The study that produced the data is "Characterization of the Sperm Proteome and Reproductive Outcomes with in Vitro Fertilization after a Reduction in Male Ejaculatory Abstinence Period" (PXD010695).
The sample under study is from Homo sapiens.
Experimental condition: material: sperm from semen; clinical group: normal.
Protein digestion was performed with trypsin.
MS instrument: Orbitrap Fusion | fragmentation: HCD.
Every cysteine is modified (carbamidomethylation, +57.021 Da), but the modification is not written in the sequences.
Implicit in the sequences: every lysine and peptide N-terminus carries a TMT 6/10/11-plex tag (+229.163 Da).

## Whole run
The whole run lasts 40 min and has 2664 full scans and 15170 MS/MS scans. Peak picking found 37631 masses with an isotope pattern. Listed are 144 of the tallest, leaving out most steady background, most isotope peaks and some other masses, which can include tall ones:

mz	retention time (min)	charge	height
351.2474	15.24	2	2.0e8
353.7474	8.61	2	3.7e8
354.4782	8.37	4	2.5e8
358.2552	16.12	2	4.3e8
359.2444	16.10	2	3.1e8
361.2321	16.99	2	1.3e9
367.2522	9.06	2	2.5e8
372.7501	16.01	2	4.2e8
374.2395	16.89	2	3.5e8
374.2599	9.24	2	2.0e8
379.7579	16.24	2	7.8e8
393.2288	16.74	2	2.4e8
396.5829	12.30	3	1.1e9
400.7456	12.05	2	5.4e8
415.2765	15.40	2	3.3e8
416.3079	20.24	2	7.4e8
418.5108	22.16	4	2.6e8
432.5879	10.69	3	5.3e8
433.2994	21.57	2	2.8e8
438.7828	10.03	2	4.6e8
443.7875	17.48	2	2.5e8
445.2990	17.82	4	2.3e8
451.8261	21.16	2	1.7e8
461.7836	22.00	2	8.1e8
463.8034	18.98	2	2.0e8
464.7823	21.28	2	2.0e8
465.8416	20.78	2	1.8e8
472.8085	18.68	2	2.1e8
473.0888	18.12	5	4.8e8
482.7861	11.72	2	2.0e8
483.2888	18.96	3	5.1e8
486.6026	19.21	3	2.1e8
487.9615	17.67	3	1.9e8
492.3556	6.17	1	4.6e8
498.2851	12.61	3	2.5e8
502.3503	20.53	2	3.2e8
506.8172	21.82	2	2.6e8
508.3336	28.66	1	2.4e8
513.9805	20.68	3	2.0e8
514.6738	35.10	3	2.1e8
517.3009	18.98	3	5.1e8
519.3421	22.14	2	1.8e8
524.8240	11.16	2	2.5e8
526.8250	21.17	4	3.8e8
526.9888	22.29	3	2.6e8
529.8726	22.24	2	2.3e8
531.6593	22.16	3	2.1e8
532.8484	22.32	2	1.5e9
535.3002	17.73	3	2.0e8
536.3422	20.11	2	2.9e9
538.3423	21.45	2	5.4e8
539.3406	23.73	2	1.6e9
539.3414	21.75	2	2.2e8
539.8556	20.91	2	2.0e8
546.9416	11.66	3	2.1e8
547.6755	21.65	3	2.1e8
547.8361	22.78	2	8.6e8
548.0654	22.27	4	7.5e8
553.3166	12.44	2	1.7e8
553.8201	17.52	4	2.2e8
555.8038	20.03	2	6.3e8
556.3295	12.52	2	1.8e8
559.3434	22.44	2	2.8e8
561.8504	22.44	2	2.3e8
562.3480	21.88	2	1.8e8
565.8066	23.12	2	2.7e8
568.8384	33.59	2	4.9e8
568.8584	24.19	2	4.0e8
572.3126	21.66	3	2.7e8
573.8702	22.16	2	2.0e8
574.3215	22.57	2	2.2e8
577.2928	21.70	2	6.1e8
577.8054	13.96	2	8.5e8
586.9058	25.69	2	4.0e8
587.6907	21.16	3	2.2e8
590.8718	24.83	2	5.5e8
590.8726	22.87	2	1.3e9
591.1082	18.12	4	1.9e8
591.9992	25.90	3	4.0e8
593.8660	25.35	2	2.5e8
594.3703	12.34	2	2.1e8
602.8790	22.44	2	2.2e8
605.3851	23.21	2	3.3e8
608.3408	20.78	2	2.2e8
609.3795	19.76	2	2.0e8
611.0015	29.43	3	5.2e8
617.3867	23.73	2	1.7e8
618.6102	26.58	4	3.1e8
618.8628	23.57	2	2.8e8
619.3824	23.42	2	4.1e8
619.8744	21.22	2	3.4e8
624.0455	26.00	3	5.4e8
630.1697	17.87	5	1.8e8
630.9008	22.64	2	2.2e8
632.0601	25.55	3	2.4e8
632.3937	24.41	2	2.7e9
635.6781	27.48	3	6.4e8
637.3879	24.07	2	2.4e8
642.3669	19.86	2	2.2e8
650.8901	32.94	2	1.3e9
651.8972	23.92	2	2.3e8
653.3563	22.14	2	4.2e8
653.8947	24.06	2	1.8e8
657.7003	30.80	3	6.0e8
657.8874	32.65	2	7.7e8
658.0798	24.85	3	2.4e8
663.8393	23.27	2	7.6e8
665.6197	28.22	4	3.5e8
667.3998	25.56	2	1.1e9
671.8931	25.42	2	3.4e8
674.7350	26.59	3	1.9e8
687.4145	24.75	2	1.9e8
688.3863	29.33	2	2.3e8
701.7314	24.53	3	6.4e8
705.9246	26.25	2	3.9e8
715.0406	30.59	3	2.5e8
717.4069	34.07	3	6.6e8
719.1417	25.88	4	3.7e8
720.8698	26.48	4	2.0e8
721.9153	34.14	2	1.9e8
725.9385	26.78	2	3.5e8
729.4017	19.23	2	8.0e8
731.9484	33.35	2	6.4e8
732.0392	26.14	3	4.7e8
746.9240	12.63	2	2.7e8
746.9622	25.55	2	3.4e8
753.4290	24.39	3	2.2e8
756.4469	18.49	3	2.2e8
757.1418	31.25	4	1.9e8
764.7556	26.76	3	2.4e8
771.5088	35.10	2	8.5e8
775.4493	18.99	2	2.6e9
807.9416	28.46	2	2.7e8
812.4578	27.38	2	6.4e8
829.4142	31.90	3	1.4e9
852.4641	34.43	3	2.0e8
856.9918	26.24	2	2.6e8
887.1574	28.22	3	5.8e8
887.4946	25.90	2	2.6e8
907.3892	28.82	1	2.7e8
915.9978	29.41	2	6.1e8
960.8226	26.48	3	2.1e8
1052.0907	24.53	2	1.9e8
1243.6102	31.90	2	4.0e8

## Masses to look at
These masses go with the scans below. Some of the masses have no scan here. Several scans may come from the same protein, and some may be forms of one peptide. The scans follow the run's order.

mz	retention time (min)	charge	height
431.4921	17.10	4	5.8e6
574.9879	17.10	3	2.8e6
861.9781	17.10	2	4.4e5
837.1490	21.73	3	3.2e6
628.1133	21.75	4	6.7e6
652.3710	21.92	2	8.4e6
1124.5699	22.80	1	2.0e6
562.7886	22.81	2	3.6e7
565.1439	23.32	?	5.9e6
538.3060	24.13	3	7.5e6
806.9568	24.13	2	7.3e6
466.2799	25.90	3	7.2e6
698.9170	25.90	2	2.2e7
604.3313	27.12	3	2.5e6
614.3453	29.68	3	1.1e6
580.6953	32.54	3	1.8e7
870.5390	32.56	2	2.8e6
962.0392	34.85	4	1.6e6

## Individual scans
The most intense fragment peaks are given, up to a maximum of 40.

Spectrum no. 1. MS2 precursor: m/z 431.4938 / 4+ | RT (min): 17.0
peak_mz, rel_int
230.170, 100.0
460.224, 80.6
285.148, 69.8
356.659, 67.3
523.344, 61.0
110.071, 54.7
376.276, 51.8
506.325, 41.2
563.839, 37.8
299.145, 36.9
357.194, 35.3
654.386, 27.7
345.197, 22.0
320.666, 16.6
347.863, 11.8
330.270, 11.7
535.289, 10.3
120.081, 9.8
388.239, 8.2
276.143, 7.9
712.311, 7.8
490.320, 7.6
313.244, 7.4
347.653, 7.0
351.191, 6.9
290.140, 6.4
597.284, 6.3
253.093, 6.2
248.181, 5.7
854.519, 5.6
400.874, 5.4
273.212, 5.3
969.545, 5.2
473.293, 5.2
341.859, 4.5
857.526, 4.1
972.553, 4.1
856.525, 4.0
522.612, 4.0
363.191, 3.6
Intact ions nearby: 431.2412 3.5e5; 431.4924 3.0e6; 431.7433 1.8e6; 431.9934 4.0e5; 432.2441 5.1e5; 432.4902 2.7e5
Labelled peaks: {"y1": 376.28, "y2": 523.34, "y3": 654.39, "y4^2+": 506.33, "y5^2+": 563.84, "b1": 345.20, "b2": 460.22, "b3": 597.28, "b3^2+": 299.15, "b4": 712.31, "b4^2+": 356.66, "b5^2+": 535.29, "b5^3+": 357.19, "b6^3+": 400.87, "b3-H2O^2+": 290.14, "b4-H2O^2+": 347.65, "int(DH)": 253.09, "int(DK)": 473.29, "imm. H": 110.07, "imm. F": 120.08, "intact tag": 230.17}
First choice: DDHDKMFK (0.99)
From: Proteasome subunit beta type-2 (PSMB2, P49721)

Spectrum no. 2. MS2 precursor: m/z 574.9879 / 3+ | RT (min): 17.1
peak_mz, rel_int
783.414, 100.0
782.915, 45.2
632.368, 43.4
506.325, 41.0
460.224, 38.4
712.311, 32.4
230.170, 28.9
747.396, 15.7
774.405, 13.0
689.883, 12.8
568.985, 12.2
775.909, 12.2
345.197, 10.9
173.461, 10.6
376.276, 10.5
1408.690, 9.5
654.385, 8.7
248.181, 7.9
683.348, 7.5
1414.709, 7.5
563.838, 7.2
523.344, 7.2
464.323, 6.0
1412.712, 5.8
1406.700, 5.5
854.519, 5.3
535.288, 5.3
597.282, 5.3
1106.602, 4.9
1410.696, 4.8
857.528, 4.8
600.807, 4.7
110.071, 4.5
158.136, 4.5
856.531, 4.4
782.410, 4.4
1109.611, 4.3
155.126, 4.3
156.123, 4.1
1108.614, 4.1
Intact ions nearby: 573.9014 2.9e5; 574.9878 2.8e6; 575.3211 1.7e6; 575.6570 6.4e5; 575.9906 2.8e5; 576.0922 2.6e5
The same neutral mass as scan 1, at another charge and at about the same time. Recurring here: scan 1's b3, b4, b5^2+, y1, y2, y3, y4^2+ and y5^2+.
Labelled peaks: {"y1": 376.28, "y2": 523.34, "y3": 654.39, "y4^2+": 506.33, "y5^2+": 563.84, "y6^2+": 632.37, "y7^2+": 689.88, "b1": 345.20, "b2": 460.22, "b3": 597.28, "b4": 712.31, "b5^2+": 535.29, "b6^2+": 600.81, "parent-H2O^3+": 568.99, "imm. H": 110.07, "intact tag": 230.17}
First choice: DDHDKMFK (0.99)
From: Proteasome subunit beta type-2 (PSMB2, P49721)

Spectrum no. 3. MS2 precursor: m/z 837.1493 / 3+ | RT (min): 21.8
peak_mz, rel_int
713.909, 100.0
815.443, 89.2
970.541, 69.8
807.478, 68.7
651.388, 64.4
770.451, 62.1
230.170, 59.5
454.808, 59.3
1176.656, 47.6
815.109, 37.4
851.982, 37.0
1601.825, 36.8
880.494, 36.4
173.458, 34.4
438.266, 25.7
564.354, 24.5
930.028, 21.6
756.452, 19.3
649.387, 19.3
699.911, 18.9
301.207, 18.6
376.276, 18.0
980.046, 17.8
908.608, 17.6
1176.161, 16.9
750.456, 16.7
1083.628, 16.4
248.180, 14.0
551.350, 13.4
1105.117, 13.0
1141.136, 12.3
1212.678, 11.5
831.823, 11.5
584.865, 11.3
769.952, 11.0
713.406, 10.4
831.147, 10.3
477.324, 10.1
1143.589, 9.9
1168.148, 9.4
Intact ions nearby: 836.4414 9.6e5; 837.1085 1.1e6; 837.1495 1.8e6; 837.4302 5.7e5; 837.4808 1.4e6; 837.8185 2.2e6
Labelled peaks: {"y1": 376.28, "y2": 477.32, "y3": 564.35, "y4": 651.39, "y5": 750.46, "y6": 807.48, "y7": 970.54, "y8": 1083.63, "y9": 1212.68, "y12": 1601.83, "y13^2+": 980.05, "y15^2+": 1105.12, "b1": 301.21, "b2": 438.27, "b3": 551.35, "b4": 908.61, "b4^2+": 454.81, "b6^2+": 584.87, "b7^2+": 649.39, "b8^2+": 713.91, "b9^2+": 770.45, "b10^2+": 851.98, "b11^2+": 880.49, "b12^2+": 930.03, "parent-H2O^3+": 831.15, "intact tag": 230.17}
First choice: AHLKPYEEIYGVSSTK (0.99)
From: Sperm-associated microtubule inner protein 5 (SPMIP5, Q8WW14)

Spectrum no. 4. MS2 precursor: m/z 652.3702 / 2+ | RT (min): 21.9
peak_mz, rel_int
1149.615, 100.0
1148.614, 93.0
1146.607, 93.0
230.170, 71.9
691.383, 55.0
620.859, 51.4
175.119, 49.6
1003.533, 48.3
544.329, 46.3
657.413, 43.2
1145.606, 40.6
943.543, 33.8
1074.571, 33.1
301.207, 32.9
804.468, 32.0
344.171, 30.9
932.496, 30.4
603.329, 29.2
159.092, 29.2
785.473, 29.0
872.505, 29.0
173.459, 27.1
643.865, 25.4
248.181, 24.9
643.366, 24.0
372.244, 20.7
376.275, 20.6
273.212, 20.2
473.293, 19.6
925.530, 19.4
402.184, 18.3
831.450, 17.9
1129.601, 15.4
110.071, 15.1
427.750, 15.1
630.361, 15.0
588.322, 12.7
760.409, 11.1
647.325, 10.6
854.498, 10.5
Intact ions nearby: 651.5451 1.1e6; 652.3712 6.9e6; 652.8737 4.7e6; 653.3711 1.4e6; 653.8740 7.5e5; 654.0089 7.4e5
Labelled peaks: {"y1": 175.12, "y5": 647.33, "y6": 760.41, "y7": 831.45, "y8": 932.50, "y9": 1003.53, "b1": 301.21, "b2": 372.24, "b3": 473.29, "b4": 544.33, "b5": 657.41, "b6": 785.47, "b7": 872.51, "b8": 943.54, "y2-NH3": 344.17, "b7-H2O": 854.50, "b8-H2O": 925.53, "a1": 273.21, "parent-H2O^2+": 643.37, "imm. W": 159.09, "intact tag": 230.17, "parent-H2O^2+ isotope": 643.87}
First choice: AATAIQSAWR (0.99)
From: IQ domain-containing protein N (IQCN, Q9H0B3)

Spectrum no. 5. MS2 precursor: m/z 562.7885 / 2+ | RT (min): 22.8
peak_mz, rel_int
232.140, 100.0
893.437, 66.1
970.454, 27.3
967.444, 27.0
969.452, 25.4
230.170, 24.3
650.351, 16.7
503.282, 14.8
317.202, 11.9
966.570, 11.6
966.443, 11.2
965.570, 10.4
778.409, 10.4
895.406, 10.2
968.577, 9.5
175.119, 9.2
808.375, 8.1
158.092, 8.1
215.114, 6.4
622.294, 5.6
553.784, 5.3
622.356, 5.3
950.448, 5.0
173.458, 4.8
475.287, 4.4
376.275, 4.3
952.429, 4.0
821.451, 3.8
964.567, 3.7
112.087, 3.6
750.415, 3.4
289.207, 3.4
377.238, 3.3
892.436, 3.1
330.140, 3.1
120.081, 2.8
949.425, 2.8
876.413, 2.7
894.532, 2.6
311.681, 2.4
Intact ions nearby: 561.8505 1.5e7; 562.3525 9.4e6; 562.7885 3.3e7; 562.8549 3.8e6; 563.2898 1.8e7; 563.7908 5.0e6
Labelled peaks: {"y1": 175.12, "y2": 232.14, "y5": 622.29, "y6": 808.38, "b1": 317.20, "b2": 503.28, "b3": 650.35, "b4": 778.41, "b5": 893.44, "y1-NH3": 158.09, "y2-NH3": 215.11, "y3-NH3": 330.14, "b5-NH3": 876.41, "a1": 289.21, "a2": 475.29, "a3": 622.36, "a4": 750.42, "parent-H2O^2+": 553.78, "imm. R-NH3": 112.09, "imm. F": 120.08, "intact tag": 230.17}
First choice: SWFQDGR (0.99)
From: IQ domain-containing protein N (IQCN, Q9H0B3)

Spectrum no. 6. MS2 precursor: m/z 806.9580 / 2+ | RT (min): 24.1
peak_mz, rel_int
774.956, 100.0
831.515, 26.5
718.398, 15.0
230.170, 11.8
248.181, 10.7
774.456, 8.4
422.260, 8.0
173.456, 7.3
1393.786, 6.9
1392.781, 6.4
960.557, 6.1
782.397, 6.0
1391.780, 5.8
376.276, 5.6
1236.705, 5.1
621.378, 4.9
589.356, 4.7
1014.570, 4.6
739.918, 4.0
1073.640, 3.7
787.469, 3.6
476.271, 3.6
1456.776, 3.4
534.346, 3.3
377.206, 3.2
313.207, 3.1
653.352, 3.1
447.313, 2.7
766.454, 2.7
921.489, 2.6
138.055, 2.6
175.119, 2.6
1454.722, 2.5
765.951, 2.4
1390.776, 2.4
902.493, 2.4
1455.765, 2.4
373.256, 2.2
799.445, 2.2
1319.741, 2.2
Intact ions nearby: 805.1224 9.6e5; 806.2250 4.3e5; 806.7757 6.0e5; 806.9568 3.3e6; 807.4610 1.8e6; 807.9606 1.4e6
Labelled peaks: {"y1": 376.28, "y2": 447.31, "y3": 534.35, "y4": 621.38, "y6": 831.52, "y7": 960.56, "y8": 1073.64, "y9": 1236.71, "b1": 377.21, "b3": 653.35, "b4": 782.40, "b2-CH4SO": 476.27, "b3-CH4SO": 589.36, "b4-CH4SO": 718.40, "parent-CH4SO^2+": 774.96, "intact tag": 230.17}
First choice: M[Oxidation]YLEPLSSAK (0.99)
From: Sperm-associated microtubule inner protein 5 (SPMIP5, Q8WW14)

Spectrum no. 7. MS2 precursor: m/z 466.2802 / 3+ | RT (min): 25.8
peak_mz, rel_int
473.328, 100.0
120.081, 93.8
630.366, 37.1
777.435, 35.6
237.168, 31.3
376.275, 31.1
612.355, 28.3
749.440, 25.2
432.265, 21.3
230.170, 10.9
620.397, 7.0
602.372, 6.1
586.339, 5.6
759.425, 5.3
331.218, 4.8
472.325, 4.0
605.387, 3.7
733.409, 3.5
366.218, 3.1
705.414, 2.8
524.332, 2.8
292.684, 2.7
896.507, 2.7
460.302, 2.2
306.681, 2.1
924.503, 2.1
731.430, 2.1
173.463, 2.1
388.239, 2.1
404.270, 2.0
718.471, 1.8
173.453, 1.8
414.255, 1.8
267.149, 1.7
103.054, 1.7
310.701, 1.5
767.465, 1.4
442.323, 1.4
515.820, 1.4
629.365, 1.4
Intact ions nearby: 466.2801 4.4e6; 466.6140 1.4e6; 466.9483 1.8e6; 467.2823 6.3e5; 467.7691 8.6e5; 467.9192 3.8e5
Labelled peaks: {"y1": 376.28, "y2": 473.33, "y2^2+": 237.17, "y3": 620.40, "y3^2+": 310.70, "y4": 767.47, "b1": 331.22, "b2": 432.27, "b4": 630.37, "b5": 777.44, "b6": 924.50, "b2-H2O": 414.26, "b4-H2O": 612.36, "b5-H2O": 759.43, "a2": 404.27, "a4": 602.37, "a5": 749.44, "a6": 896.51, "imm. F": 120.08, "intact tag": 230.17}
First choice: TTPTFFPK (0.99)
From: Lysosomal alpha-glucosidase (GAA, P10253)

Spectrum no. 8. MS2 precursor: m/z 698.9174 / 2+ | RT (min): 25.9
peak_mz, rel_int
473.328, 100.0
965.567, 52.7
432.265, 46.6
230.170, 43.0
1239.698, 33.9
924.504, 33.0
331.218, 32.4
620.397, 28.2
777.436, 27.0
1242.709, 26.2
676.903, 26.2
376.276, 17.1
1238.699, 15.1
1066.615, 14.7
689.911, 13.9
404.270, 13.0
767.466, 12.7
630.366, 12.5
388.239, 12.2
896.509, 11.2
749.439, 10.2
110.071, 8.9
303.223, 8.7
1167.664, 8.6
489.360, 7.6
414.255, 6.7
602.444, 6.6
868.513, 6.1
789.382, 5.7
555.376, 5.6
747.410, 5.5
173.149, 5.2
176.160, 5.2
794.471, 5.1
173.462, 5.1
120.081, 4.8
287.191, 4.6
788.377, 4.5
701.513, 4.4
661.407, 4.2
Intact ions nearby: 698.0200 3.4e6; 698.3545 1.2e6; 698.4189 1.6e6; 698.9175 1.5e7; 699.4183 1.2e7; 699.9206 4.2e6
Same neutral mass as scan 7, in a different charge state and at about the same time. Shared peaks include scan 7's b2, b4, b5, b6, y1, y2, y3 and y4.
Labelled peaks: {"y1": 376.28, "y2": 473.33, "y3": 620.40, "y4": 767.47, "y5": 868.51, "y6": 965.57, "y7": 1066.62, "b1": 331.22, "b2": 432.27, "b4": 630.37, "b5": 777.44, "b6": 924.50, "b2-H2O": 414.26, "a1": 303.22, "a2": 404.27, "a5": 749.44, "a6": 896.51, "parent-H2O^2+": 689.91, "imm. F": 120.08, "intact tag": 230.17}
First choice: TTPTFFPK (0.99)
From: Lysosomal alpha-glucosidase (GAA, P10253)

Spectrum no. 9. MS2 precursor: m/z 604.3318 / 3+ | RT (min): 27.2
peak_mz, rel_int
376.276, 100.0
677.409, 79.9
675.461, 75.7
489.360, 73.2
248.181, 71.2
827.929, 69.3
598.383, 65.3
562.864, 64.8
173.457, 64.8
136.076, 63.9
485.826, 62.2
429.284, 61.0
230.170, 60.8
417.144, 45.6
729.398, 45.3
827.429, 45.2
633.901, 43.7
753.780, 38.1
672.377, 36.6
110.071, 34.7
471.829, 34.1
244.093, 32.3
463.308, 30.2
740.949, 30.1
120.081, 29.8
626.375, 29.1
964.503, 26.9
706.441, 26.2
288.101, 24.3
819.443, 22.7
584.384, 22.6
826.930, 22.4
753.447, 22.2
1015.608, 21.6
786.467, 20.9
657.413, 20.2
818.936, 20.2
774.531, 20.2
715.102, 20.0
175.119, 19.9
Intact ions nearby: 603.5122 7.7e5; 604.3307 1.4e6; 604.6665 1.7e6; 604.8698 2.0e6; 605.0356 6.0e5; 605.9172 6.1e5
Labelled peaks: {"y1": 175.12, "b4": 672.38, "b5": 819.44, "b10^2+": 818.94, "imm. F": 120.08, "intact tag": 230.17}
First choice: ALEEFAEMKER (0.90)
From: Spermatogenesis-associated protein 17 (SPATA17, Q96L03)

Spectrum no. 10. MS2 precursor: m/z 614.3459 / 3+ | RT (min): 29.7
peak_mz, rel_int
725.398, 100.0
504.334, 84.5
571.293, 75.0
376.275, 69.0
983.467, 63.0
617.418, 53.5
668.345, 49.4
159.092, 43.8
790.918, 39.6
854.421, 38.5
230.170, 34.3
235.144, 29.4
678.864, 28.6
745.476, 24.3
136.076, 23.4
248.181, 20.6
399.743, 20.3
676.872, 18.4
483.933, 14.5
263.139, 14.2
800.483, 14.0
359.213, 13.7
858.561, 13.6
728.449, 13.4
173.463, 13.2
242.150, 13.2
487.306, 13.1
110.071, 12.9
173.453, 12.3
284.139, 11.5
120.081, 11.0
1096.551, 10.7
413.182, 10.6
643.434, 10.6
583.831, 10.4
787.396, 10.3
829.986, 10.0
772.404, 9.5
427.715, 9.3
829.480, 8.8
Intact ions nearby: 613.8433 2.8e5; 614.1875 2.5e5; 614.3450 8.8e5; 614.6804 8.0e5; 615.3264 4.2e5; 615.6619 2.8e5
Labelled peaks: {"y1": 376.28, "y2": 504.33, "y3": 617.42, "y4": 745.48, "y5": 858.56, "b1": 359.21, "b3": 571.29, "b4": 668.35, "b5": 854.42, "b6": 983.47, "b7": 1096.55, "y2-NH3": 487.31, "y4-NH3": 728.45, "int(LQ)": 242.15, "int(PW)": 284.14, "int(PWE)": 413.18, "imm. W": 159.09, "intact tag": 230.17}
First choice: EPDPWELQLQK (0.99)
From: Spermatogenesis-associated protein 17 (SPATA17, Q96L03)

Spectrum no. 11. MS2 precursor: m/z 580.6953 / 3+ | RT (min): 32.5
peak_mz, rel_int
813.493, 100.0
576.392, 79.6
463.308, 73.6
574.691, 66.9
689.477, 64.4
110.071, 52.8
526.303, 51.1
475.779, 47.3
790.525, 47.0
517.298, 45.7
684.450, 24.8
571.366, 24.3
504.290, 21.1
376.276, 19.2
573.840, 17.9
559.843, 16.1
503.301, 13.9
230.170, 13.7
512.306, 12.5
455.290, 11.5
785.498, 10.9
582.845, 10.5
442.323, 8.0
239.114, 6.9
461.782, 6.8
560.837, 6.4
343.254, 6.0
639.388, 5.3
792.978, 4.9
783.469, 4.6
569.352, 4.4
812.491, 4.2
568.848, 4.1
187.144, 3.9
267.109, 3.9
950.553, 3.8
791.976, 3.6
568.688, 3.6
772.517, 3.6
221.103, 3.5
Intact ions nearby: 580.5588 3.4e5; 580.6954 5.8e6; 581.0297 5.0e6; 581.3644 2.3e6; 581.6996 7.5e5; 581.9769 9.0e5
Labelled peaks: {"y1": 376.28, "y2": 463.31, "y3": 576.39, "y4": 689.48, "y5": 790.53, "b1": 343.25, "b2": 442.32, "b3": 571.37, "b4": 684.45, "b5": 813.49, "b6": 950.55, "b6^2+": 475.78, "b7^2+": 526.30, "b8^2+": 582.85, "b9^2+": 639.39, "y5-H2O": 772.52, "y6-H2O^2+": 455.29, "b7-H2O^2+": 517.30, "b8-H2O^2+": 573.84, "a5": 785.50, "parent-H2O^3+": 574.69, "int(HT-H2O)": 221.10, "int(HT)": 239.11, "int(EH)": 267.11, "imm. H": 110.07, "intact tag": 230.17}
First choice: LVELEHTLLSK (0.99)
From: Kita-kyushu lung cancer antigen 1 (CT83, Q5H943)

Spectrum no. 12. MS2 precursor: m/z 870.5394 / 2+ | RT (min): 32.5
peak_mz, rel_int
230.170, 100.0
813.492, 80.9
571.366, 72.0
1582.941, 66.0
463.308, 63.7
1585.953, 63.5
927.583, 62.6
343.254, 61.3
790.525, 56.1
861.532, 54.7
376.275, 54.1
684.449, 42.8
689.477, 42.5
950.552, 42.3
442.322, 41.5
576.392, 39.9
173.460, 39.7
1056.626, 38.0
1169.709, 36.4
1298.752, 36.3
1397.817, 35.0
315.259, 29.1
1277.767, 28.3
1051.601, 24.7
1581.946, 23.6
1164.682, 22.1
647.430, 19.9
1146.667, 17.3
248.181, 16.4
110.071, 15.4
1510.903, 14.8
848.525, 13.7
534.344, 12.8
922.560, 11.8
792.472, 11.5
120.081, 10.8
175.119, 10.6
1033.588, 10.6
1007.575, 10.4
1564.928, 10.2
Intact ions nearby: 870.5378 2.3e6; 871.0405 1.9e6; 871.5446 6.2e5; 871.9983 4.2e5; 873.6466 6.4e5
Same neutral mass as scan 11, in a different charge state and at about the same time. Shared peaks include that scan's b4, b5, b6, y1, y2, y3, y4 and y5.
Labelled peaks: {"y1": 376.28, "y2": 463.31, "y3": 576.39, "y4": 689.48, "y5": 790.53, "y6": 927.58, "y7": 1056.63, "y8": 1169.71, "y9": 1298.75, "y10": 1397.82, "b1": 343.25, "b2": 442.32, "b3": 571.37, "b4": 684.45, "b5": 813.49, "b6": 950.55, "b7": 1051.60, "b8": 1164.68, "b9": 1277.77, "b7-H2O": 1033.59, "b8-H2O": 1146.67, "a1": 315.26, "a6": 922.56, "parent-H2O^2+": 861.53, "imm. H": 110.07, "intact tag": 230.17}
First choice: LVELEHTLLSK (0.99)
From: Kita-kyushu lung cancer antigen 1 (CT83, Q5H943)

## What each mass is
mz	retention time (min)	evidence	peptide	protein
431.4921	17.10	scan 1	DDHDKMFK	PSMB2
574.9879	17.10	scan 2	DDHDKMFK	PSMB2
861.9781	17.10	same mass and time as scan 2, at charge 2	DDHDKMFK	PSMB2
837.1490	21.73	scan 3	AHLKPYEEIYGVSSTK	SPMIP5
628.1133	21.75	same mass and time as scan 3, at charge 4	AHLKPYEEIYGVSSTK	SPMIP5
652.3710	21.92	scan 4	AATAIQSAWR	IQCN
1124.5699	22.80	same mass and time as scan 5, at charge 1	SWFQDGR	IQCN
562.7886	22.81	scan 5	SWFQDGR	IQCN
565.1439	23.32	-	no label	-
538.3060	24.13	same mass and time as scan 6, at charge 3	M[Oxidation]YLEPLSSAK	SPMIP5
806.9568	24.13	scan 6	M[Oxidation]YLEPLSSAK	SPMIP5
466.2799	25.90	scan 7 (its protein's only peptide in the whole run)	TTPTFFPK	GAA (rests on one peptide)
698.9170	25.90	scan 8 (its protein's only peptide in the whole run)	TTPTFFPK	GAA (rests on one peptide)
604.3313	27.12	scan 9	ALEEFAEMKER	SPATA17
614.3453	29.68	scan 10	EPDPWELQLQK	SPATA17
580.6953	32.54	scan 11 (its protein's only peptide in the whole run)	LVELEHTLLSK	CT83 (rests on one peptide)
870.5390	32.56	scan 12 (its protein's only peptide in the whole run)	LVELEHTLLSK	CT83 (rests on one peptide)
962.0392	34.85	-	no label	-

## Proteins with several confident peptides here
- Scans 3 and 6: 2 peptides of Sperm-associated microtubule inner protein 5 (SPMIP5, Q8WW14). These scans cover residues 147-162 and 221-230 of its 234 residues.
- Scans 4 and 5: 2 peptides of IQ domain-containing protein N (IQCN, Q9H0B3). These scans cover residues 1018-1024 and 1116-1125 of its 1180 residues.
- Scans 9 and 10: 2 peptides of Spermatogenesis-associated protein 17 (SPATA17, Q96L03). These scans cover residues 134-144 and 185-195 of its 361 residues.